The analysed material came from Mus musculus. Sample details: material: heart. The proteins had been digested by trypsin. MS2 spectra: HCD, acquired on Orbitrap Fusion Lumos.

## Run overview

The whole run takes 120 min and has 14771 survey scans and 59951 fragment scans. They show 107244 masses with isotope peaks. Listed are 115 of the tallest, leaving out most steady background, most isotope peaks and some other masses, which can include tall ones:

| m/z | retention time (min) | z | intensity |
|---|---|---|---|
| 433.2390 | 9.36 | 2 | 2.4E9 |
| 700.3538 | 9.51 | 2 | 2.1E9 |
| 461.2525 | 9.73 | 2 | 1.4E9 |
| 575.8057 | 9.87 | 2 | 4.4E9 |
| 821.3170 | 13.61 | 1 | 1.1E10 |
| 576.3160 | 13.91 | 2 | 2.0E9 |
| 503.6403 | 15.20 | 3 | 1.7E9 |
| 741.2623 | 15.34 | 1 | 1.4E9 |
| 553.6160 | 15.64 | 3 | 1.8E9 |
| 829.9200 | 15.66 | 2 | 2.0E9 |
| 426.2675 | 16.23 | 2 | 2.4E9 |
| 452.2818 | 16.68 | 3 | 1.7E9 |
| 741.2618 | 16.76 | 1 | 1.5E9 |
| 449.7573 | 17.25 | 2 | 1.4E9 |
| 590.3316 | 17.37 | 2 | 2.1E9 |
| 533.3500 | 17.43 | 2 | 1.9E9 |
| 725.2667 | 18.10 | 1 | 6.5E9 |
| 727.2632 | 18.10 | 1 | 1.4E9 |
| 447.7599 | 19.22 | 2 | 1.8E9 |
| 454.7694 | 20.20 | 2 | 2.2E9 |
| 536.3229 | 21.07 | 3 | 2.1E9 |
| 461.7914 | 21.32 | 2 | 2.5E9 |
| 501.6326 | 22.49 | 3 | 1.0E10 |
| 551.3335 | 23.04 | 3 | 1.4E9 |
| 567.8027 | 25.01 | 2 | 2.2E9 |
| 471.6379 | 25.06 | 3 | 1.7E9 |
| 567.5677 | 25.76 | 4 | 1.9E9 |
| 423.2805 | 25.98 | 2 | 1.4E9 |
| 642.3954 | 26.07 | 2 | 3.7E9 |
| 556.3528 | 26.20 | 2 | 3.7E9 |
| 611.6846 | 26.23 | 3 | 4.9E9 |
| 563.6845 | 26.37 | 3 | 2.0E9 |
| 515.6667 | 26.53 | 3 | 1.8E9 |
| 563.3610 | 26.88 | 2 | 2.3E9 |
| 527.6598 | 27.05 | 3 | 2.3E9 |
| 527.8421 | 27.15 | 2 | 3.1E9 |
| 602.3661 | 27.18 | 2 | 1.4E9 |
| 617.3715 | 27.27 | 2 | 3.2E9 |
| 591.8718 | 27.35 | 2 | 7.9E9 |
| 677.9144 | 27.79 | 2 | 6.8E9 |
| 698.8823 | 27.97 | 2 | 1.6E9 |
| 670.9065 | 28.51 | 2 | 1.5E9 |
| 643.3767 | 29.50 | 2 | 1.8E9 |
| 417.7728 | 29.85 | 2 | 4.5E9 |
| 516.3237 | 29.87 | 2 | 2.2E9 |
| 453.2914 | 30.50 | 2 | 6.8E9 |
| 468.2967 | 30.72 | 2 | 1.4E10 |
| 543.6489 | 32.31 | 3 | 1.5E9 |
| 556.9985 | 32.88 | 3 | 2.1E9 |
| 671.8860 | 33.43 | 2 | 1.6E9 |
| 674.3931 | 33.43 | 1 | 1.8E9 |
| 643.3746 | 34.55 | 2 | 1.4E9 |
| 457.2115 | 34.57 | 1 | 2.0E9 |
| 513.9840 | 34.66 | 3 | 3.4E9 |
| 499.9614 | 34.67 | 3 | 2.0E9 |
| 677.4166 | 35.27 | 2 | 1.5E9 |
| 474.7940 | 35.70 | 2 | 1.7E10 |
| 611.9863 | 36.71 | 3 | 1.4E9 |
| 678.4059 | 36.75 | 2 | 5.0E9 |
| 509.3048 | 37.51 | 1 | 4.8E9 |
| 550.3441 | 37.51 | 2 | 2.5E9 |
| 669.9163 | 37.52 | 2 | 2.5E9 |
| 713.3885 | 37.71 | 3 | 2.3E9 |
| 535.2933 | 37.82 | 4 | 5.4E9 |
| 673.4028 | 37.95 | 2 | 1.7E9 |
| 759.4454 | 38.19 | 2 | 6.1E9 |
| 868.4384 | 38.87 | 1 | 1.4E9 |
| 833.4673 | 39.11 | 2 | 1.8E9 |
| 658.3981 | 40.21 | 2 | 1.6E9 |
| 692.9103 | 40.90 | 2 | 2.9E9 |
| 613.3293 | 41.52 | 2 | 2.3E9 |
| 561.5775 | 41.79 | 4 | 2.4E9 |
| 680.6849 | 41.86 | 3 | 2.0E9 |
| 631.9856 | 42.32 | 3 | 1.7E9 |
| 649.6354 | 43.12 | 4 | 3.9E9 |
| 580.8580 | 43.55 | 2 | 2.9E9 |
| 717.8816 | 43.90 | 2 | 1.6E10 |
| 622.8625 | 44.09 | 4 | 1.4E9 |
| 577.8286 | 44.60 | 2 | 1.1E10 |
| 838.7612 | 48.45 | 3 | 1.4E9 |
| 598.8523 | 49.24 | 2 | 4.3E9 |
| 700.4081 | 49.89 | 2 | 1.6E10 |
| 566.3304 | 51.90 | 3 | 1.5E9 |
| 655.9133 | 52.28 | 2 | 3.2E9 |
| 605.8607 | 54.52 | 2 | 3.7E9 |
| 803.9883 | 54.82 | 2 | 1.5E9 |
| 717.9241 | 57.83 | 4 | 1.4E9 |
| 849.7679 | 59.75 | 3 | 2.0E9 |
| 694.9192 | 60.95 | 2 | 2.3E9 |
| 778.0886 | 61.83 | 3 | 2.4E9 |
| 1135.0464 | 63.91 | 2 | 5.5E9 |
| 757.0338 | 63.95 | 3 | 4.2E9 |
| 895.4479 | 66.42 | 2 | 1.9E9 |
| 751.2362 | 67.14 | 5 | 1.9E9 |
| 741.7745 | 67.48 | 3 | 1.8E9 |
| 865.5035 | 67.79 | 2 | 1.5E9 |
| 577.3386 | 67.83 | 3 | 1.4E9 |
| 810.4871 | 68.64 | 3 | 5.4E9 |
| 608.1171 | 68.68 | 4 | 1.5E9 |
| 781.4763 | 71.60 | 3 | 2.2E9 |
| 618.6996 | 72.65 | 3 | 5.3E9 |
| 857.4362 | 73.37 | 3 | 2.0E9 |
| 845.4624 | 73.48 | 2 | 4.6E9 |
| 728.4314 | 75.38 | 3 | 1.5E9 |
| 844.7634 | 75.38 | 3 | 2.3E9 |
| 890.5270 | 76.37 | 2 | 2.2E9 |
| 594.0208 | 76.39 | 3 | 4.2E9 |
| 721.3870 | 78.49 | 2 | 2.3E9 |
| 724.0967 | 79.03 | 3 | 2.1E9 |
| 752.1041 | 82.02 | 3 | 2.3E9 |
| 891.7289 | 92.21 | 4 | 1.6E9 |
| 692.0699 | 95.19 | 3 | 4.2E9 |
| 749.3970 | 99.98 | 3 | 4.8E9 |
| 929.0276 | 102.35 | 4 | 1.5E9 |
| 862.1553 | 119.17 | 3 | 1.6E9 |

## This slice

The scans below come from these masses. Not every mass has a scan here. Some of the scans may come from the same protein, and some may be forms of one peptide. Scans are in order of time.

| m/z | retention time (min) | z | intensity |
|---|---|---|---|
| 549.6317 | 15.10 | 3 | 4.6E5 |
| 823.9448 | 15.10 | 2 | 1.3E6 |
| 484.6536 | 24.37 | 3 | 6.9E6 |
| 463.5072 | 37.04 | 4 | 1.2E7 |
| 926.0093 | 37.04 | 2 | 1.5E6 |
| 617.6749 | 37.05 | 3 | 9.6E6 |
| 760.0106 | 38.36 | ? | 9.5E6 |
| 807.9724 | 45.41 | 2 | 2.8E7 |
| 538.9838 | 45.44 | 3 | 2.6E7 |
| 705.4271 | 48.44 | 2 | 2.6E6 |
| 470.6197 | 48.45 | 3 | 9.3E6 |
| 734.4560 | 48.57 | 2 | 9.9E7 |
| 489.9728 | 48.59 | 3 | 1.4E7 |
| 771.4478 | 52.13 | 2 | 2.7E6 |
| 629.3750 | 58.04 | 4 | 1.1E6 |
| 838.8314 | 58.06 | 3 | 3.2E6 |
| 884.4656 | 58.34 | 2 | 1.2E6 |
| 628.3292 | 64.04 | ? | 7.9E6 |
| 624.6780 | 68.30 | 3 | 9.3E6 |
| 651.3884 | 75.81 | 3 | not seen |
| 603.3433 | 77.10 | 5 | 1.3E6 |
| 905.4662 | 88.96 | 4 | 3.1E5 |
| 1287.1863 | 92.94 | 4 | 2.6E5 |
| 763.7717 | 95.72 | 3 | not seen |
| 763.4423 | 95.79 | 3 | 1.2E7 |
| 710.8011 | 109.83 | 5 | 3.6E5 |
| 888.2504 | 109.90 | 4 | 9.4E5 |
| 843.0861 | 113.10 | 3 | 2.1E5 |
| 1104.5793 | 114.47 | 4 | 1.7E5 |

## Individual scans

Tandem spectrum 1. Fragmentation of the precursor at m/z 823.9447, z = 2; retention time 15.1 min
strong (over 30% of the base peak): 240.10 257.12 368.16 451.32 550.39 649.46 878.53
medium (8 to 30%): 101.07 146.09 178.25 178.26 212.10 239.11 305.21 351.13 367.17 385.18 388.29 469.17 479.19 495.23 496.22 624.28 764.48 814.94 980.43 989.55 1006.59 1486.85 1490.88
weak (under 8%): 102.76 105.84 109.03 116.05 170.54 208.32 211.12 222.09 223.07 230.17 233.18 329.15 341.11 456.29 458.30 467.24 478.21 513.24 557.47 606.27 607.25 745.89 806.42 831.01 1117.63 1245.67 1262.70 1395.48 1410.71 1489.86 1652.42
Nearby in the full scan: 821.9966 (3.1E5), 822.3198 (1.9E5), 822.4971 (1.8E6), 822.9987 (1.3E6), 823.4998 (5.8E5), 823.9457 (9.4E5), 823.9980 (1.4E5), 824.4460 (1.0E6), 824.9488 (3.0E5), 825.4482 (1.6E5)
Ions assigned: 101.07 (a1) | 239.11 (b2-H2O) | 240.10 (b2-NH3) | 257.12 (b2) | 305.21 (tag ion) | 329.15 (internal NDV) | 367.17 (b3-H2O) | 368.16 (b3-NH3) | 385.18 (b3) | 451.32 (y1) | 495.23 (b4-H2O) | 496.22 (b4-NH3) | 513.24 (b4) | 550.39 (y2) | 624.28 (b5-NH3) | 649.46 (y3) | 764.48 (y4) | 814.94 (p-H2O^2) | 878.53 (y5) | 980.43 (b8-H2O) | 989.55 (y6-NH3) | 1006.59 (y6) | 1117.63 (y7-NH3) | 1245.67 (y8-NH3) | 1262.70 (y8)
Suggested sequence: QQQQQQNDVVK(+304.21) (prob. 99%)
From: Ras-related protein Rab-35 (Rab35, Q6PHN9)

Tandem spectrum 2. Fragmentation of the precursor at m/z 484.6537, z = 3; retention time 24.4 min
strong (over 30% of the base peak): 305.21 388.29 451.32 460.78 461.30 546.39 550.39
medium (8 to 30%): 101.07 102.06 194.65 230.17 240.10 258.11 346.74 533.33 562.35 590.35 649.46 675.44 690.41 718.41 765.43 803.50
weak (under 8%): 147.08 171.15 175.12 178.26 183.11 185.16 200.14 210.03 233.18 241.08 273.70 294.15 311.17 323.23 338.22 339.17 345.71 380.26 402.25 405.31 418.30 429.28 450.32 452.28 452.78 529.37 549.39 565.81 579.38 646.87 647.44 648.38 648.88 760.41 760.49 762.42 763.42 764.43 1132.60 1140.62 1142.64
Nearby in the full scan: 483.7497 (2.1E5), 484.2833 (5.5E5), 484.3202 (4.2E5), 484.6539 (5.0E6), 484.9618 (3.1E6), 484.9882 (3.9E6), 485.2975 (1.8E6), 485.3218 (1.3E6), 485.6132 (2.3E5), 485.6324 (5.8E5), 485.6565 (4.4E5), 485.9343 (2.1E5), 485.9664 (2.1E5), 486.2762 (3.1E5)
Ions assigned: 101.07 (imm Q) | 102.06 (imm E) | 240.10 (internal EQ-H2O) | 258.11 (internal EQ) | 273.70 (b2^2) | 305.21 (tag ion) | 338.22 (b3^2) | 402.25 (b4^2) | 451.32 (y1) | 529.37 (b2-NH3) | 546.39 (b2) | 550.39 (y2) | 562.35 (internal K(+304.21)E) | 647.44 (a3) | 649.46 (y3) | 675.44 (b3) | 690.41 (internal K(+304.21)EQ) | 760.49 (y4-NH3) | 803.50 (b4)
Suggested sequence: LK(+304.21)EQVVK(+304.21) (prob. 95%)
From: Aldo-keto reductase family 1 member B1 (Akr1b1, P45376)

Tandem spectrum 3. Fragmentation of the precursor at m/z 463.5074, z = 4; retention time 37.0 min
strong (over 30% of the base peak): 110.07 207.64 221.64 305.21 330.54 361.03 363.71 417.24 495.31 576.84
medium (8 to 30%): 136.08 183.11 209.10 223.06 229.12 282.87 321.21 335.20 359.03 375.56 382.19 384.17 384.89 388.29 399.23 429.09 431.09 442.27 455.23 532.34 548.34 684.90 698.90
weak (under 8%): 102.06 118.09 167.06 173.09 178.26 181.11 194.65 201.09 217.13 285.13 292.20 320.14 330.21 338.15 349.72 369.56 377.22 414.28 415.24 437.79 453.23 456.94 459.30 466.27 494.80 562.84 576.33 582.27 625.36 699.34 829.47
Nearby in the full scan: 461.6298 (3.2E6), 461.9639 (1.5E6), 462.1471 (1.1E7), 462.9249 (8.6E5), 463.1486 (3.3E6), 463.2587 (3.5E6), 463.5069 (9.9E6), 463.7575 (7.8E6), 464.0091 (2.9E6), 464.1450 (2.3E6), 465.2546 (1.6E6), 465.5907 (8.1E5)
Ions assigned: 102.06 (imm E) | 110.07 (imm H) | 118.09 (y1) | 136.08 (imm Y) | 173.09 (internal AE-CO) | 181.11 (internal HA-CO) | 201.09 (internal AE) | 209.10 (internal HA) | 221.64 (b1^2) | 229.12 (y2-H2O) | 285.13 (internal FH) | 292.20 (b2^3) | 305.21 (tag ion) | 320.14 (internal HAE-H2O) | 330.54 (b3^3) | 338.15 (internal HAE) | 382.19 (internal PFH) | 384.89 (b4^3) | 414.28 (a1) | 417.24 (b5^3) | 437.79 (b2^2) | 442.27 (b1) | 453.23 (internal PFHA) | 455.23 (y4) | 466.27 (b6^3) | 495.31 (b3^2) | 548.34 (internal K(+304.21)D) | 576.84 (b4^2) | 582.27 (internal PFHAE) | 625.36 (b5^2) | 698.90 (b6^2) | 699.34 (y6)
Suggested sequence: (+304.21)-HK(+304.21)DYPFHAEV (prob. 99%)
From: Aldo-keto reductase family 1 member B1 (Akr1b1, P45376)

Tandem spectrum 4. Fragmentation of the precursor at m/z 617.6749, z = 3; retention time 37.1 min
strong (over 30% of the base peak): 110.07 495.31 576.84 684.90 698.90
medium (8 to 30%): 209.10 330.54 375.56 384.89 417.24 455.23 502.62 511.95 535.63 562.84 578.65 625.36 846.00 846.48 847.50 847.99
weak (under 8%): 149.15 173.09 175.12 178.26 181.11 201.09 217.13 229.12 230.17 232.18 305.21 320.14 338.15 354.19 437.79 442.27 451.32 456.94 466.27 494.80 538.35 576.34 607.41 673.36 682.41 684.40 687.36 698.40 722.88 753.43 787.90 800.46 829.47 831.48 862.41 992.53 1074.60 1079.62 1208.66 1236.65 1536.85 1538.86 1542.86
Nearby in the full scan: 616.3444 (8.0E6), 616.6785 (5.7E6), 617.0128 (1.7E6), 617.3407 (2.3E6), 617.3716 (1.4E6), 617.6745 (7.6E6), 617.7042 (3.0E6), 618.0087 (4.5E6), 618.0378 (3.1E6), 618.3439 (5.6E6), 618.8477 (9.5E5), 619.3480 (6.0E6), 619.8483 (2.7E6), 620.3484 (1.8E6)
Same neutral mass as scan 3, at another charge and at about the same time. Recurring here: that scan's b1, b2^2, b3^2, b4^2, b5^2, b6^2 and y4.
Ions assigned: 110.07 (imm H) | 173.09 (internal AE-CO) | 181.11 (internal HA-CO) | 201.09 (internal AE) | 209.10 (internal HA) | 229.12 (y2-H2O) | 305.21 (tag ion) | 320.14 (internal HAE-H2O) | 338.15 (internal HAE) | 437.79 (b2^2) | 442.27 (b1) | 455.23 (y4) | 495.31 (b3^2) | 576.84 (b4^2) | 625.36 (b5^2) | 698.90 (b6^2) | 862.41 (y7)
Suggested sequence: (+304.21)-HK(+304.21)DYPFHAEV (prob. 99%)
From: Aldo-keto reductase family 1 member B1 (Akr1b1, P45376)

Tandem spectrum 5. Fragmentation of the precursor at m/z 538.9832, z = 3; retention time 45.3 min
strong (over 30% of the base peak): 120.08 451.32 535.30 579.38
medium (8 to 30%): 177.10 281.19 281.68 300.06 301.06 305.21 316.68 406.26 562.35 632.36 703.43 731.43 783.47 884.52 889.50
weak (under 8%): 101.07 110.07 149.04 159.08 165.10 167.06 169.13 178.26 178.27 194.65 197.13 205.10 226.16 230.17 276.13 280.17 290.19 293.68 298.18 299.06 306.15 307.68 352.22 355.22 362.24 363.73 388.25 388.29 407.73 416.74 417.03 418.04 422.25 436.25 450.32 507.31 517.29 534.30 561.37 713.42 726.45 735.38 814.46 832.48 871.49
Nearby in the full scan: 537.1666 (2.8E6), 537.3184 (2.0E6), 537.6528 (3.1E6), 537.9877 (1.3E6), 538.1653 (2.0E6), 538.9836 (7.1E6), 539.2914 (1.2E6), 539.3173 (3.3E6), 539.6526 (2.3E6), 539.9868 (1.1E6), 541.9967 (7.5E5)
Ions assigned: 101.07 (imm Q) | 120.08 (imm F) | 159.08 (internal TG) | 169.13 (internal PV-CO) | 177.10 (internal GF-CO) | 197.13 (internal PV) | 205.10 (internal GF) | 226.16 (y1^2) | 276.13 (internal FQ) | 280.17 (internal PVT-H2O) | 281.68 (y2-NH3^2) | 290.19 (y2^2) | 298.18 (internal PVT) | 305.21 (tag ion) | 306.15 (internal TGF) | 355.22 (y3-NH3^2) | 363.73 (y3^2) | 406.26 (b1) | 451.32 (y1) | 507.31 (a2) | 517.29 (b2-H2O) | 535.30 (b2) | 561.37 (y2-H2O) | 562.35 (y2-NH3) | 579.38 (y2) | 632.36 (b3) | 703.43 (a4) | 713.42 (b4-H2O) | 726.45 (y3) | 731.43 (b4) | 783.47 (y4) | 814.46 (b5-H2O) | 832.48 (b5) | 871.49 (b6-H2O) | 884.52 (y5) | 889.50 (b6)
Suggested sequence: (+304.21)-TEPVTGFQK(+304.21) (prob. 99%)
From: Lipoamide acyltransferase component of branched-chain alpha-keto acid dehydrogenase complex, mitochondrial (Dbt, P53395)

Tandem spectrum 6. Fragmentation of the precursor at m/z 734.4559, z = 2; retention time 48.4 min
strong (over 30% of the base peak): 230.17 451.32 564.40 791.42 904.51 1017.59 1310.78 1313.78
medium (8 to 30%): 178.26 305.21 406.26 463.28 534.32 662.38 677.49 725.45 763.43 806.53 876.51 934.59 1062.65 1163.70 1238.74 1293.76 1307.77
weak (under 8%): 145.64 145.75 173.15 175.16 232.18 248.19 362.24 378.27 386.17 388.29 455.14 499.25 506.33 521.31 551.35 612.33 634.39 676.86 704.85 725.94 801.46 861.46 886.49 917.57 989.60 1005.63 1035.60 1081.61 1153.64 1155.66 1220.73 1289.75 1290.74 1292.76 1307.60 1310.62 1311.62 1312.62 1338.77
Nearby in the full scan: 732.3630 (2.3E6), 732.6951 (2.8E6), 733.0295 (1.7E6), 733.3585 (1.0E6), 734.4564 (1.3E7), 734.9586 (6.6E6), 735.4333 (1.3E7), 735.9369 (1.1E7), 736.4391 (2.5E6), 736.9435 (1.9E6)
Ions assigned: 305.21 (tag ion) | 378.27 (a1) | 386.17 (internal GAQE) | 406.26 (b1) | 451.32 (y1) | 463.28 (b2) | 506.33 (a3) | 534.32 (b3) | 564.40 (y2) | 634.39 (a4) | 662.38 (b4) | 677.49 (y3) | 725.45 (p-H2O^2) | 725.94 (p-NH3^2) | 763.43 (a5) | 791.42 (b5) | 806.53 (y4) | 876.51 (a6) | 886.49 (b6-H2O) | 904.51 (b6) | 917.57 (y5-NH3) | 934.59 (y5) | 989.60 (a7) | 1005.63 (y6) | 1017.59 (b7) | 1062.65 (y7)
Suggested sequence: (+304.21)-TGAQELLK(+304.21) (prob. 99%)
From: Gelsolin (Gsn, P13020)

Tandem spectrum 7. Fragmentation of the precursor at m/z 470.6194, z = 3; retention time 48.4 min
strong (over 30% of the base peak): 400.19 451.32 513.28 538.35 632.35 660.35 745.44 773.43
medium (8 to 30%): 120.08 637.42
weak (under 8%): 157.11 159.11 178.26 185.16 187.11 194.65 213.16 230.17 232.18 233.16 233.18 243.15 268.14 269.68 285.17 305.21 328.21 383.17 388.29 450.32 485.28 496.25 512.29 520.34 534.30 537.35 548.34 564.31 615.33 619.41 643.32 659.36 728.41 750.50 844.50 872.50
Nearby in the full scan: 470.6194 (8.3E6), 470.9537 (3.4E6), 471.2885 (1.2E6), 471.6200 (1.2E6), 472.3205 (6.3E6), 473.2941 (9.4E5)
Ions assigned: 120.08 (imm F) | 159.11 (internal VS-CO) | 185.16 (internal IV-CO) | 187.11 (internal VS) | 213.16 (internal IV) | 268.14 (b2-NH3) | 269.68 (y2^2) | 285.17 (b2) | 305.21 (tag ion) | 383.17 (b3-NH3) | 400.19 (b3) | 451.32 (y1) | 485.28 (a4) | 496.25 (b4-NH3) | 513.28 (b4) | 520.34 (y2-H2O) | 538.35 (y2) | 619.41 (y3-H2O) | 632.35 (a5) | 637.42 (y3) | 643.32 (b5-NH3) | 660.35 (b5) | 745.44 (a6) | 750.50 (y4) | 773.43 (b6) | 844.50 (a7) | 872.50 (b7)
Suggested sequence: RQDLFIVSK(+304.21) (prob. 99%)
From: Aldo-keto reductase family 1 member B1 (Akr1b1, P45376)

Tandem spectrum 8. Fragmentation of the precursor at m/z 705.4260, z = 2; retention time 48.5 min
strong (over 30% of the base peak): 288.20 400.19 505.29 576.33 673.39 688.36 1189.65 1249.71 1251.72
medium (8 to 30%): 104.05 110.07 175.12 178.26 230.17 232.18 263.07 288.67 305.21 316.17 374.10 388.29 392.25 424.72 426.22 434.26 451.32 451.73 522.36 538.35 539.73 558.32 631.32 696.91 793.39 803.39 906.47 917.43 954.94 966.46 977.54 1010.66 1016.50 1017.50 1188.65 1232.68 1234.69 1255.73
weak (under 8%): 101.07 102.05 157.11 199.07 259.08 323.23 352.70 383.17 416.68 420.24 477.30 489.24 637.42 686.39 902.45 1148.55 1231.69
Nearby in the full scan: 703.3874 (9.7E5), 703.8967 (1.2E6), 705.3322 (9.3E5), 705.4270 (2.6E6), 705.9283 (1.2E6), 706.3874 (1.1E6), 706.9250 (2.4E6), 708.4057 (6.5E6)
The same neutral mass as scan 7, in a different charge state and at about the same time. Recurring here: scan 7's b3, y1, y2 and y3.
Ions assigned: 101.07 (imm Q) | 305.21 (tag ion) | 383.17 (b3-NH3) | 400.19 (b3) | 451.32 (y1) | 538.35 (y2) | 637.42 (y3) | 696.91 (p-NH3^2) | 1010.66 (y6)
Suggested sequence: RQDLFIVSK(+304.21) (prob. 60%); something else (prob. 40%)
From: Aldo-keto reductase family 1 member B1 (Akr1b1, P45376), if the peptide is right

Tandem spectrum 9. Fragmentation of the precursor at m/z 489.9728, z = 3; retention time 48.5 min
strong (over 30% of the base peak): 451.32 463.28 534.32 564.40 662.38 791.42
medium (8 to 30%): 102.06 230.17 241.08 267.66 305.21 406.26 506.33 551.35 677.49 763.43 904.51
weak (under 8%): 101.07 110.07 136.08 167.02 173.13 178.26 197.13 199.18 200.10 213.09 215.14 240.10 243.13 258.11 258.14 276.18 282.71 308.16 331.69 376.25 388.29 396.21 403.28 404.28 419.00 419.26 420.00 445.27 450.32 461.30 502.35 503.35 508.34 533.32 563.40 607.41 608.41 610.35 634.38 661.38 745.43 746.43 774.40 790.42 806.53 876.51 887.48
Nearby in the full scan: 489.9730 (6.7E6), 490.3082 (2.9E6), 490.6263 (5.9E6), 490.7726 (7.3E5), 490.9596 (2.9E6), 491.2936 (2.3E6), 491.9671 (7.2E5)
The same neutral mass as scan 6, in a different charge state and at about the same time. Recurring here: that scan's b3, b4, b5, b6, y1, y2, y3 and y4.
Ions assigned: 101.07 (imm Q) | 102.06 (imm E) | 200.10 (internal AQ) | 215.14 (internal EL-CO) | 240.10 (internal QE-H2O) | 243.13 (internal EL) | 258.11 (internal QE) | 282.71 (y2^2) | 305.21 (tag ion) | 406.26 (b1) | 445.27 (b2-H2O) | 451.32 (y1) | 463.28 (b2) | 506.33 (a3) | 534.32 (b3) | 564.40 (y2) | 634.38 (a4) | 662.38 (b4) | 677.49 (y3) | 763.43 (a5) | 774.40 (b5-NH3) | 791.42 (b5) | 806.53 (y4) | 876.51 (a6) | 887.48 (b6-NH3) | 904.51 (b6)
Suggested sequence: (+304.21)-TGAQELLK(+304.21) (prob. 99%)
From: Gelsolin (Gsn, P13020)

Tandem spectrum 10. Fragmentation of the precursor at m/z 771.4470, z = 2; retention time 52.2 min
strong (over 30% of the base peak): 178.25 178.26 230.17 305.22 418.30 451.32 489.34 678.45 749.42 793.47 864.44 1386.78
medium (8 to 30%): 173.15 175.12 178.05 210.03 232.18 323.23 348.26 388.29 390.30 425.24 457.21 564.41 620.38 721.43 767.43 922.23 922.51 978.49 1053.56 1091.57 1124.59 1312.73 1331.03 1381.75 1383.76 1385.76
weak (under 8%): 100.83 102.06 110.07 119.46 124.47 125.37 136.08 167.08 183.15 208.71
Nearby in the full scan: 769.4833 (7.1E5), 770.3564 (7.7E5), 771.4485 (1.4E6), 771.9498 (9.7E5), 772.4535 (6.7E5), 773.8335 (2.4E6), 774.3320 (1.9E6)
Ions assigned: 102.06 (imm E) | 305.22 (tag ion) | 390.30 (a1) | 418.30 (b1) | 451.32 (y1) | 489.34 (b2) | 564.41 (y2) | 620.38 (b3) | 678.45 (y3) | 749.42 (b4) | 793.47 (y4) | 864.44 (b5) | 922.51 (y5) | 978.49 (b6) | 1053.56 (y6) | 1091.57 (b7) | 1124.59 (y7)
Suggested sequence: (+304.21)-LAMEN(+0.98)NIK(+304.21) (prob. 99%)
From: Lipoamide acyltransferase component of branched-chain alpha-keto acid dehydrogenase complex, mitochondrial (Dbt, P53395)

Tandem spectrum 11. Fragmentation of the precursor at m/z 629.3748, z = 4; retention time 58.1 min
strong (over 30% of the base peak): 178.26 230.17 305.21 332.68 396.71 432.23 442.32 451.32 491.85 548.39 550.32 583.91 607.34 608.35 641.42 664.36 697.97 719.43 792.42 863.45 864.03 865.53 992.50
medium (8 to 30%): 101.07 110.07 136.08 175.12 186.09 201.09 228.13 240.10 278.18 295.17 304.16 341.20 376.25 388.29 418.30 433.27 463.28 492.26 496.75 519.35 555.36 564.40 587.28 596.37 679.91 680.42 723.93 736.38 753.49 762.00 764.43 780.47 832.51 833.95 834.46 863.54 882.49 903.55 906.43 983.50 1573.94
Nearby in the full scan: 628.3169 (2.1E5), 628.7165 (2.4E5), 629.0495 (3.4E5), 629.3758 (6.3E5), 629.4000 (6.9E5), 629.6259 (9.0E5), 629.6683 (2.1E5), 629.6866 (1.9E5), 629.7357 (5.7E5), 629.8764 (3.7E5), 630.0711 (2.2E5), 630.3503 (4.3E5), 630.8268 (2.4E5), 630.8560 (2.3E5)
Ions assigned: 101.07 (imm Q) | 186.09 (internal GQ) | 201.09 (internal AE) | 305.21 (tag ion) | 376.25 (b1) | 442.32 (y2^2) | 451.32 (y1) | 463.28 (b2) | 491.85 (y3^2) | 548.39 (y4^2) | 550.32 (b3) | 583.91 (y5^2) | 607.34 (b4) | 641.42 (y6^2) | 664.36 (b5) | 697.97 (y7^2) | 753.49 (y8-NH3^2) | 762.00 (y8^2) | 764.43 (a6) | 792.42 (b6) | 863.45 (b7) | 992.50 (b8)
Suggested sequence: (+304.21)-ASSGGQAEQLDALVK(+304.21)K(+304.21) (prob. 99%)
From: Glutaredoxin-related protein 5, mitochondrial (Glrx5, Q80Y14)

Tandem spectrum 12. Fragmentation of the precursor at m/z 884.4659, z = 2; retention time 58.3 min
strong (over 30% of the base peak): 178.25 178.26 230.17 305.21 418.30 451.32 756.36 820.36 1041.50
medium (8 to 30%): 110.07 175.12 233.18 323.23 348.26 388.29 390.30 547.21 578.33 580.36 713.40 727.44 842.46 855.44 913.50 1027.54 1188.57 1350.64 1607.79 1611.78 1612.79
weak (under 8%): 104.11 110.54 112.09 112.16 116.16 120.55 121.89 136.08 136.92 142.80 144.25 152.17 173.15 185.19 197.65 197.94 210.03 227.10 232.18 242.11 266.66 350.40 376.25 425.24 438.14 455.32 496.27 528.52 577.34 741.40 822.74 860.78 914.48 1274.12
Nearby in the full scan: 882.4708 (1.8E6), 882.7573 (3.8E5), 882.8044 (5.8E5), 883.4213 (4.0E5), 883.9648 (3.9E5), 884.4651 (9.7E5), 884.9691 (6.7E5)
Ions assigned: 136.08 (imm Y) | 305.21 (tag ion) | 390.30 (a1) | 418.30 (b1) | 438.14 (internal C(+57.02)YN) | 451.32 (y1) | 578.33 (b2) | 580.36 (y2) | 713.40 (a3) | 727.44 (y3) | 741.40 (b3) | 842.46 (y4) | 855.44 (b4) | 913.50 (y5) | 1027.54 (y6) | 1041.50 (b6) | 1188.57 (b7) | 1350.64 (y8)
Suggested sequence: (+304.21)-LC(+57.02)YNADFEK(+304.21) (prob. 99%)
From: Glutathione S-transferase Mu 7 (Gstm7, Q80W21)

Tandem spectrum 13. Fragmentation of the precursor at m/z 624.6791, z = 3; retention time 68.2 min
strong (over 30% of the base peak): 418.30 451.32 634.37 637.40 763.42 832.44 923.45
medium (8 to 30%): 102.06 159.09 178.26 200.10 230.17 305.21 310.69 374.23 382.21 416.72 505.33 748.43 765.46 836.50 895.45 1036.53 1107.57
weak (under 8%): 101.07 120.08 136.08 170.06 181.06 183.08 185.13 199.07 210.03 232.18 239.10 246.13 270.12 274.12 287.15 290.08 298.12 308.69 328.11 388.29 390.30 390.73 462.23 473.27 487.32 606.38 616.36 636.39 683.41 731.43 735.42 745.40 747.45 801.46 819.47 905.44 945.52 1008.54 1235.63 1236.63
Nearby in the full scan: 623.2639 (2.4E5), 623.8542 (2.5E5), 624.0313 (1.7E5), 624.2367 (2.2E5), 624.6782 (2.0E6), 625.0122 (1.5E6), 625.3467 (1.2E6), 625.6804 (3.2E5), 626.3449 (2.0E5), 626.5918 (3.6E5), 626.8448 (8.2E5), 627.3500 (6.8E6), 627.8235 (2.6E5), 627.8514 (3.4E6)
Ions assigned: 101.07 (imm Q) | 102.06 (imm E) | 159.09 (imm W) | 185.13 (internal IA) | 200.10 (internal AQ) | 246.13 (internal C(+57.02)I-CO) | 274.12 (internal C(+57.02)I) | 290.08 (internal EC(+57.02)) | 305.21 (tag ion) | 310.69 (y2-NH3^2) | 390.30 (a1) | 418.30 (b1) | 451.32 (y1) | 487.32 (b2-H2O) | 505.33 (b2) | 606.38 (a3) | 616.36 (b3-H2O) | 634.37 (b3) | 637.40 (y2) | 735.42 (a4) | 745.40 (b4-H2O) | 747.45 (y3-H2O) | 748.43 (y3-NH3) | 763.42 (b4) | 765.46 (y3) | 819.47 (y4-NH3) | 836.50 (y4) | 895.45 (a5) | 905.44 (b5-H2O) | 923.45 (b5) | 1008.54 (a6) | 1036.53 (b6) | 1107.57 (b7) | 1235.63 (b8) | 1236.63 (b8 isotope)
Suggested sequence: (+304.21)-ISEEC(+57.02)IAQWK(+304.21) (prob. 99%)
From: Tyrosine--tRNA ligase, cytoplasmic (Yars1, Q91WQ3)

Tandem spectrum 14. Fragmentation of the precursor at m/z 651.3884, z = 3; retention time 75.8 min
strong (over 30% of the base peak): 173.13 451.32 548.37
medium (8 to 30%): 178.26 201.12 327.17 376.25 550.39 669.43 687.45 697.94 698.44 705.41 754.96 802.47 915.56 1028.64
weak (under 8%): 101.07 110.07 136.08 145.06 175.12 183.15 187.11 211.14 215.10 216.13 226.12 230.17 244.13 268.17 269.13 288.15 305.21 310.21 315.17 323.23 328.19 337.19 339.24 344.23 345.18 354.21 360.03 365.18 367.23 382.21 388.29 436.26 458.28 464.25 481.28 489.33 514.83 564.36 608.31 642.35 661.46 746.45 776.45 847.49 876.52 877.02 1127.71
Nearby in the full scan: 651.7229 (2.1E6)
Ions assigned: 110.07 (imm H) | 145.06 (internal SG) | 173.13 (a2) | 183.15 (internal PL-CO) | 187.11 (internal VS) | 201.12 (b2) | 211.14 (internal PL) | 226.12 (internal VSG-H2O) | 244.13 (internal VSG) | 268.17 (internal GPL) | 269.13 (internal NGP) | 288.15 (b3) | 305.21 (tag ion) | 310.21 (internal PLV) | 327.17 (b4-H2O) | 344.23 (y3^2) | 345.18 (b4) | 367.23 (internal GPLV) | 382.21 (internal NGPL) | 451.32 (y1) | 458.28 (y5^2) | 514.83 (y6^2) | 550.39 (y2) | 564.36 (y7^2) | 669.43 (y9^2) | 687.45 (y3) | 697.94 (y10^2) | 698.44 (y10^2 isotope) | 746.45 (y11-NH3^2) | 754.96 (y11^2) | 802.47 (y4) | 876.52 (y14^2) | 877.02 (y14^2 isotope) | 915.56 (y5) | 1028.64 (y6) | 1127.71 (y7)
Suggested sequence: TVSGVNGPLVILDHVK(+304.21) (prob. 99%)
From: V-type proton ATPase subunit B, brain isoform (Atp6v1b2, P62814)

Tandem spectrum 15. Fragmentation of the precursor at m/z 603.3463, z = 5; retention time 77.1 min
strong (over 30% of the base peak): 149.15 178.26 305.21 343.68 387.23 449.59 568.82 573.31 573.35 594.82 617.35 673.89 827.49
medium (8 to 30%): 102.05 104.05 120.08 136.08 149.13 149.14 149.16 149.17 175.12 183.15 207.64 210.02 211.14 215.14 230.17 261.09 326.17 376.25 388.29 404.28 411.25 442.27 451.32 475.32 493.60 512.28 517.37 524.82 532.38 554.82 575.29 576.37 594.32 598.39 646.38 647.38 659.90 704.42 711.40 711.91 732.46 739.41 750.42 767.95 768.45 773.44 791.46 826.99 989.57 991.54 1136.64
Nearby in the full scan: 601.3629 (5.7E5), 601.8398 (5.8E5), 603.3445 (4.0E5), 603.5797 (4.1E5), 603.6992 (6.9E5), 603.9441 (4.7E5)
Ions assigned: 102.05 (imm E) | 104.05 (imm M) | 120.08 (imm F) | 305.21 (tag ion) | 343.68 (b3^2) | 411.25 (b5^3) | 442.27 (b1) | 449.59 (b6^3) | 451.32 (y1) | 524.82 (y6^2) | 573.35 (y7^2) | 594.32 (y12^3) | 673.89 (b6^2) | 711.40 (y9^2) | 711.91 (y9^2 isotope) | 739.41 (b7^2) | 767.95 (y10^2) | 768.45 (y10^2 isotope)
Suggested sequence: (+304.21)-HEDLK(+304.21)DMLEFPAQELRK(+304.21) selected as M+1 (prob. 99%)
From: Transcription elongation factor SPT5 (Supt5h, O55201)

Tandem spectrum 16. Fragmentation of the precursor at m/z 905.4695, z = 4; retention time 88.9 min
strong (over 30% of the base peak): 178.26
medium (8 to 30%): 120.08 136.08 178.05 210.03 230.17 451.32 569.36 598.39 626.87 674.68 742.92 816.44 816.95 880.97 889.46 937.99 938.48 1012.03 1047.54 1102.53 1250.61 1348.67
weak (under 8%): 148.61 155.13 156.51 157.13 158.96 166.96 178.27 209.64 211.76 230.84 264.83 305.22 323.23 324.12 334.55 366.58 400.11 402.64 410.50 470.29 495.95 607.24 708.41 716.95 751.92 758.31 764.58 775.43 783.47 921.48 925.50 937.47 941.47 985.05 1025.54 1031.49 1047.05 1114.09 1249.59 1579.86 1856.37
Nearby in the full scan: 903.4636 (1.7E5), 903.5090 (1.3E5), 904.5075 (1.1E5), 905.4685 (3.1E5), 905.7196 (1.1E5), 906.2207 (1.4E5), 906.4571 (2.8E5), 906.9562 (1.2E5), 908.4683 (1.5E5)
Ions assigned: 120.08 (imm F) | 136.08 (imm Y) | 305.22 (tag ion) | 470.29 (b3^2) | 569.36 (b5^2) | 626.87 (b6^2) | 708.41 (b7^2) | 742.92 (b8-H2O^2) | 751.92 (b8^2) | 816.44 (b9^2) | 816.95 (b9^2 isotope) | 880.97 (b10^2) | 937.99 (b11^2) | 938.48 (b11^2 isotope) | 1031.49 (y10-CH4SO) | 1047.05 (b13^2) | 1047.54 (b13^2 isotope) | 1102.53 (y11-CH4SO) | 1348.67 (y13-CH4SO)
Suggested sequence: (+304.21)-SK(+304.21)DVVDYSEENFAIVFAAM(+15.99)GVNMETAR selected as M+1 (prob. 30%); (+304.21)-SK(+304.21)DVVDYSEENFAIVFAAMGVNM(+15.99)ETAR selected as M+1 (prob. 30%); something else (prob. 40%)
The fragments leave the site open.
From: V-type proton ATPase subunit B, brain isoform (Atp6v1b2, P62814), if the peptide is right

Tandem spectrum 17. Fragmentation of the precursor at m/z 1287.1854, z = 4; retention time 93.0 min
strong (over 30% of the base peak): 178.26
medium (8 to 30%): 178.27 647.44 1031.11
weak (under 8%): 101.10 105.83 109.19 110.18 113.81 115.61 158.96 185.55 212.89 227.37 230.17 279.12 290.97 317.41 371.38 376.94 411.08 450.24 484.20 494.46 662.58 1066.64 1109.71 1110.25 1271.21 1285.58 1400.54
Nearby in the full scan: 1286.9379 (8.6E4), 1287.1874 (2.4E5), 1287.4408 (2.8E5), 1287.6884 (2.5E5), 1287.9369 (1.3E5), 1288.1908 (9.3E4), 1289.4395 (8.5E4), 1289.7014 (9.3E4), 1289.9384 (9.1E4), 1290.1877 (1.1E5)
Ions assigned: none
Suggested sequence: not identified

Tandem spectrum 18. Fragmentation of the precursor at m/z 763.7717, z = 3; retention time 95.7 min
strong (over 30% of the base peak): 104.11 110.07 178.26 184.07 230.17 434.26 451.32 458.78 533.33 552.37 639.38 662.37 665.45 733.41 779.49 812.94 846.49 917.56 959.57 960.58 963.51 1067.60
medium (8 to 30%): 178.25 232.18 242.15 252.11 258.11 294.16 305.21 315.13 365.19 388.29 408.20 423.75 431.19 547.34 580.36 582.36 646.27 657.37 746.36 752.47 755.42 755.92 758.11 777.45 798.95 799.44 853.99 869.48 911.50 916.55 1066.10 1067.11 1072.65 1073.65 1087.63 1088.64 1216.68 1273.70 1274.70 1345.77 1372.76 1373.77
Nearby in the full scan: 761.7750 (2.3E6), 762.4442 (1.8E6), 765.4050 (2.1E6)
Ions assigned: 110.07 (imm H) | 242.15 (internal IQ) | 252.11 (internal HN) | 258.11 (internal QE) | 294.16 (internal GVH) | 305.21 (tag ion) | 315.13 (internal QEG) | 365.19 (internal HNI) | 408.20 (internal GVHN) | 434.26 (b1) | 451.32 (y1) | 458.78 (y5^2) | 547.34 (b2) | 552.37 (y2) | 662.37 (b3) | 665.45 (y3) | 733.41 (b4) | 755.42 (b11^2) | 755.92 (b11^2 isotope) | 779.49 (y4) | 846.49 (b5) | 916.55 (y5) | 917.56 (y5 isotope) | 959.57 (b6) | 960.58 (b6 isotope) | 1072.65 (y7) | 1073.65 (y7 isotope) | 1087.63 (b7) | 1088.64 (b7 isotope) | 1216.68 (b8) | 1273.70 (b9) | 1274.70 (b9 isotope) | 1372.76 (b10) | 1373.77 (b10 isotope)
Suggested sequence: (+304.21)-ELDAIIQEGVHNITK(+304.21) selected as M+1 (prob. 65%); (+304.21)-ELDAIIQ(+0.98)EGVHNITK(+304.21) (prob. 10%); something else (prob. 25%)
The extra dalton could be deamidation or an isotope peak.
From: ATP-dependent RNA helicase SUPV3L1, mitochondrial (Supv3l1, Q80YD1), if the peptide is right

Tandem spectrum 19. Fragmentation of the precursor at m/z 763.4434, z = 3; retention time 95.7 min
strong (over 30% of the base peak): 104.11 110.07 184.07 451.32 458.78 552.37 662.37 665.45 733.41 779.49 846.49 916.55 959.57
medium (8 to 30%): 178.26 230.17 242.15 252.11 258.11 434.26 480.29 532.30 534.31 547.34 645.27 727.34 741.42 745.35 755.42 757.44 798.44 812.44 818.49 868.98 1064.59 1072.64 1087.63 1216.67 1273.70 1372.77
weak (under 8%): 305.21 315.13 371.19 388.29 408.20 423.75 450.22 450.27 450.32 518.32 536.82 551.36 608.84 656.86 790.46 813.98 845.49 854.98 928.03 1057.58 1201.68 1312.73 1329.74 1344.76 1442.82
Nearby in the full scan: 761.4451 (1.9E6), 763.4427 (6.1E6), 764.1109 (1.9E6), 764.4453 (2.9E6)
Ions assigned: 110.07 (imm H) | 242.15 (internal IQ) | 252.11 (internal HN) | 258.11 (internal QE) | 305.21 (tag ion) | 315.13 (internal QEG) | 371.19 (internal IQE) | 408.20 (internal GVHN) | 434.26 (b1) | 450.27 (y5-NH3^2) | 451.32 (y1) | 458.78 (y5^2) | 536.82 (y7^2) | 547.34 (b2) | 552.37 (y2) | 656.86 (y9-NH3^2) | 662.37 (b3) | 665.45 (y3) | 733.41 (b4) | 755.42 (b11^2) | 757.44 (p-H2O^3) | 779.49 (y4) | 812.44 (b12^2) | 813.98 (y12^2) | 818.49 (a5) | 846.49 (b5) | 868.98 (b13^2) | 916.55 (y5) | 928.03 (y14^2) | 959.57 (b6) | 1072.64 (y7) | 1087.63 (b7) | 1201.68 (y8) | 1216.67 (b8) | 1273.70 (b9) | 1312.73 (y9-NH3) | 1329.74 (y9) | 1344.76 (a10) | 1372.77 (b10) | 1442.82 (y10)
Suggested sequence: (+304.21)-ELDAIIQEGVHNITK(+304.21) (prob. 99%)
From: ATP-dependent RNA helicase SUPV3L1, mitochondrial (Supv3l1, Q80YD1)

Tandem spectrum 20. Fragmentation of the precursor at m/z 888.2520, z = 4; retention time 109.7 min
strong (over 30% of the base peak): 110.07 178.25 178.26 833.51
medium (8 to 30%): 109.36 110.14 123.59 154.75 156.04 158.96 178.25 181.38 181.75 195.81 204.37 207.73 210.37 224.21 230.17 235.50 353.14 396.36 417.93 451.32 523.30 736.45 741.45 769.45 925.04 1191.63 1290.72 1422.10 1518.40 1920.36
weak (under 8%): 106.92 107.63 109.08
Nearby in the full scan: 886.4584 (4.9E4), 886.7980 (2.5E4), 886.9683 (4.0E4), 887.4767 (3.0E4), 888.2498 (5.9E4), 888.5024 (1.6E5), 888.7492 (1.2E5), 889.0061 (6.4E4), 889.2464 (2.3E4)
Ions assigned: 110.07 (imm H) | 451.32 (y1) | 736.45 (y4) | 741.45 (a4) | 769.45 (b4) | 833.51 (y5) | 925.04 (b10^2) | 1191.63 (b15^2) | 1290.72 (b17^2)
Suggested sequence: (+304.21)-TYTVYLELEK(+304.21)DFAAEVVHPGDLK(+304.21) (prob. 90%)
From: Tyrosine--tRNA ligase, cytoplasmic (Yars1, Q91WQ3)

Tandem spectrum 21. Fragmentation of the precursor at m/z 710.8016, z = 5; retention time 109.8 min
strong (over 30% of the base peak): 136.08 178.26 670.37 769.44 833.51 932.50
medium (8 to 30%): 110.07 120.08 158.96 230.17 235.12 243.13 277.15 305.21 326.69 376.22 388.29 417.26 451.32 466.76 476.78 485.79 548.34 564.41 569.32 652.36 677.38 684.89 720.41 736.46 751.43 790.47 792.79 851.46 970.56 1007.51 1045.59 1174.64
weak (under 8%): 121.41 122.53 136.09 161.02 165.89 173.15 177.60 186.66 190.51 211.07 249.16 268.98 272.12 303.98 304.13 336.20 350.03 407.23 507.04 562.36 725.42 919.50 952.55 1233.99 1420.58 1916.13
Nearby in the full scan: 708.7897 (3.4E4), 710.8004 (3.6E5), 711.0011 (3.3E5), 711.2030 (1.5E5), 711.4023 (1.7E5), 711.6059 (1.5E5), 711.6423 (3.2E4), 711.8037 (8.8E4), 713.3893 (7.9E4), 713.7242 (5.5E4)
Same neutral mass as scan 20, at another charge and at about the same time. Recurring here: that scan's b4, y1, y4 and y5.
Ions assigned: 110.07 (imm H) | 120.08 (imm F) | 136.08 (imm Y) | 235.12 (internal HP) | 243.13 (internal LE) | 249.16 (internal YL-CO) | 272.12 (internal AAE) | 277.15 (internal YL) | 305.21 (tag ion) | 336.20 (internal VVH) | 417.26 (y5^2) | 451.32 (y1) | 476.78 (y6-H2O^2) | 485.79 (y6^2) | 548.34 (internal K(+304.21)D) | 562.36 (internal EK(+304.21)) | 564.41 (y2) | 569.32 (b2) | 652.36 (b3-H2O) | 670.37 (b3) | 677.38 (internal EK(+304.21)D) | 684.89 (y10^2) | 720.41 (y11^2) | 736.46 (y4) | 751.43 (b4-H2O) | 769.44 (b4) | 790.47 (internal LEK(+304.21)D) | 792.79 (y16^3) | 833.51 (y5) | 851.46 (y13^2) | 932.50 (b5) | 952.55 (y6-H2O) | 970.56 (y6) | 1045.59 (b6) | 1174.64 (b7)
Suggested sequence: (+304.21)-TYTVYLELEK(+304.21)DFAAEVVHPGDLK(+304.21) (prob. 99%)
From: Tyrosine--tRNA ligase, cytoplasmic (Yars1, Q91WQ3)

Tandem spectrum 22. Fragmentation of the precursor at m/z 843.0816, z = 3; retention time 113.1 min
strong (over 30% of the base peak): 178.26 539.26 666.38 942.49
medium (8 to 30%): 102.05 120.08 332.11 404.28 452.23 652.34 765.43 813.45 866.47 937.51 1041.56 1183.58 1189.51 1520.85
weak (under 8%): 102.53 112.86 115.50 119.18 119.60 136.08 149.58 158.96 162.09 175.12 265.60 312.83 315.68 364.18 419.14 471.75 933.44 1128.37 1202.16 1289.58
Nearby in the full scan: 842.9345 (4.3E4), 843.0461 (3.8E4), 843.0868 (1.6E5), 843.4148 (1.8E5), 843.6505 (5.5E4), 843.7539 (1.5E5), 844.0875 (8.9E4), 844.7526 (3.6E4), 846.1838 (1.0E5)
Ions assigned: 102.05 (imm E) | 120.08 (imm F) | 136.08 (imm Y) | 175.12 (y1) | 332.11 (internal SED) | 404.28 (b1) | 419.14 (internal SSED) | 452.23 (y3) | 539.26 (y4) | 652.34 (y5) | 666.38 (b3) | 765.43 (y6) | 813.45 (b4) | 866.47 (y7) | 937.51 (y8) | 942.49 (b5) | 1041.56 (b6) | 1183.58 (y10)
Suggested sequence: (+304.21)-VFDFEVSSEDMATLLSYNR (prob. 99%)
From: Aldo-keto reductase family 1 member B1 (Akr1b1, P45376)

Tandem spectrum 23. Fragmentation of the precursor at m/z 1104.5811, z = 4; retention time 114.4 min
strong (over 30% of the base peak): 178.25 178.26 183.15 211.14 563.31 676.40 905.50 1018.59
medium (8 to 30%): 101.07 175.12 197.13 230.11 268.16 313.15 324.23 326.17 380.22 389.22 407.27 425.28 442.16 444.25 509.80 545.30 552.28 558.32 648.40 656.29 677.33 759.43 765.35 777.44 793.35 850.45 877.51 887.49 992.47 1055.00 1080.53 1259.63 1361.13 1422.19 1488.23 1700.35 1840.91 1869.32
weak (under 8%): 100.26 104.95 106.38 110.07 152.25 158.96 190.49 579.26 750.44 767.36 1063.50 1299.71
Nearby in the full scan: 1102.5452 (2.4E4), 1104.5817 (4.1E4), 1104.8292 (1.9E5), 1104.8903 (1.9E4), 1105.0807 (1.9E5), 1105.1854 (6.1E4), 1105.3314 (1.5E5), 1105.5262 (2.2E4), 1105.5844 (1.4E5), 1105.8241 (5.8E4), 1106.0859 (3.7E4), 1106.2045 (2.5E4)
Ions assigned: 101.07 (imm Q) | 110.07 (imm H) | 175.12 (y1) | 324.23 (internal IPI) | 326.17 (internal IPD) | 425.28 (internal PILT) | 442.16 (internal PNDD) | 545.30 (b3-H2O) | 552.28 (y4) | 563.31 (b3) | 648.40 (a4) | 656.29 (internal PNDDIT) | 676.40 (b4) | 759.43 (b5-H2O) | 777.44 (b5) | 850.45 (y7) | 877.51 (a6) | 887.49 (b6-H2O) | 905.50 (b6) | 1018.59 (b7) | 1063.50 (y9-NH3) | 1080.53 (y9)
Suggested sequence: (+304.21)-NGSITQIPILTMPNDDITHPIPDLTGYITEGQIYVDR (prob. 90%)
From: V-type proton ATPase subunit B, brain isoform (Atp6v1b2, P62814)

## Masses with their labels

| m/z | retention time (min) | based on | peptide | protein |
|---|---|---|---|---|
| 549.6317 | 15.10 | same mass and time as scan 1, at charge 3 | QQQQQQNDVVK(+304.21) | Rab35 |
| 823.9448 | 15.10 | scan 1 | QQQQQQNDVVK(+304.21) | Rab35 |
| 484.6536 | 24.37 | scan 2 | LK(+304.21)EQVVK(+304.21) | Akr1b1 |
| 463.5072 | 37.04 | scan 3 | (+304.21)-HK(+304.21)DYPFHAEV | Akr1b1 |
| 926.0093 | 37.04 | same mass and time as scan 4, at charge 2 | (+304.21)-HK(+304.21)DYPFHAEV | Akr1b1 |
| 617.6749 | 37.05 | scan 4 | (+304.21)-HK(+304.21)DYPFHAEV | Akr1b1 |
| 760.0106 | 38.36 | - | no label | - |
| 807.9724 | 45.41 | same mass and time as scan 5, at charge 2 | (+304.21)-TEPVTGFQK(+304.21) | Dbt |
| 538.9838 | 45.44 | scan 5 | (+304.21)-TEPVTGFQK(+304.21) | Dbt |
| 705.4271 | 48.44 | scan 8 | RQDLFIVSK(+304.21) (uncertain) | Akr1b1, if the peptide is right |
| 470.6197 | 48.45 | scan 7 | RQDLFIVSK(+304.21) | Akr1b1 |
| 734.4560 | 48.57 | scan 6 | (+304.21)-TGAQELLK(+304.21) | Gsn |
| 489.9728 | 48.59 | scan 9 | (+304.21)-TGAQELLK(+304.21) | Gsn |
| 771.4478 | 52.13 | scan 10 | (+304.21)-LAMEN(+0.98)NIK(+304.21) | Dbt |
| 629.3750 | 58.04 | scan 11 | (+304.21)-ASSGGQAEQLDALVK(+304.21)K(+304.21) | Glrx5 |
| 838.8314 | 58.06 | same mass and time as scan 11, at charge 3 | (+304.21)-ASSGGQAEQLDALVK(+304.21)K(+304.21) | Glrx5 |
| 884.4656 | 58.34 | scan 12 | (+304.21)-LC(+57.02)YNADFEK(+304.21) | Gstm7 |
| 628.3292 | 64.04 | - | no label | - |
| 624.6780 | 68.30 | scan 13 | (+304.21)-ISEEC(+57.02)IAQWK(+304.21) | Yars1 |
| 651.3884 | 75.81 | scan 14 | TVSGVNGPLVILDHVK(+304.21) | Atp6v1b2 |
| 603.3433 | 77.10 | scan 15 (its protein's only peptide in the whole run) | (+304.21)-HEDLK(+304.21)DMLEFPAQELRK(+304.21) selected as M+1 | Supt5h (rests on one peptide) |
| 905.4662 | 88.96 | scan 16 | (+304.21)-SK(+304.21)DVVDYSEENFAIVFAAM(+15.99)GVNMETAR selected as M+1 (only a guess) | Atp6v1b2, if the peptide is right |
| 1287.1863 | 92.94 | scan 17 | no label | - |
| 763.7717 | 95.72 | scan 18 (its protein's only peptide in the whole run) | (+304.21)-ELDAIIQEGVHNITK(+304.21) selected as M+1 (uncertain) | Supv3l1, if the peptide is right (rests on one peptide) |
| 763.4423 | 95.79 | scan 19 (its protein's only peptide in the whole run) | (+304.21)-ELDAIIQEGVHNITK(+304.21) | Supv3l1 (rests on one peptide) |
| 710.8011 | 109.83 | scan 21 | (+304.21)-TYTVYLELEK(+304.21)DFAAEVVHPGDLK(+304.21) | Yars1 |
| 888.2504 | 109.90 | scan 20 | (+304.21)-TYTVYLELEK(+304.21)DFAAEVVHPGDLK(+304.21) | Yars1 |
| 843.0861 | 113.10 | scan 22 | (+304.21)-VFDFEVSSEDMATLLSYNR | Akr1b1 |
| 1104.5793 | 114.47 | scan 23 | (+304.21)-NGSITQIPILTMPNDDITHPIPDLTGYITEGQIYVDR | Atp6v1b2 |

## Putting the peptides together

- Scans 2, 3, 4, 7 and 22: 4 peptides of Aldo-keto reductase family 1 member B1 (Akr1b1, P45376). These scans cover residues 63-78, 276-294 and 307-316 of its 316 residues. Scan 8 may belong here too.
- Scans 5 and 10: 2 peptides of Lipoamide acyltransferase component of branched-chain alpha-keto acid dehydrogenase complex, mitochondrial (Dbt, P53395). These scans cover residues 180-187 and 253-261 of its 482 residues.
- Scans 13, 20 and 21: 2 peptides of Tyrosine--tRNA ligase, cytoplasmic (Yars1, Q91WQ3). These scans cover residues 288-310 and 497-506 of its 528 residues.
- Scans 14 and 23: 2 peptides of V-type proton ATPase subunit B, brain isoform (Atp6v1b2, P62814). These scans cover residues 49-64 and 345-381 of its 511 residues. Scan 16 may belong here too.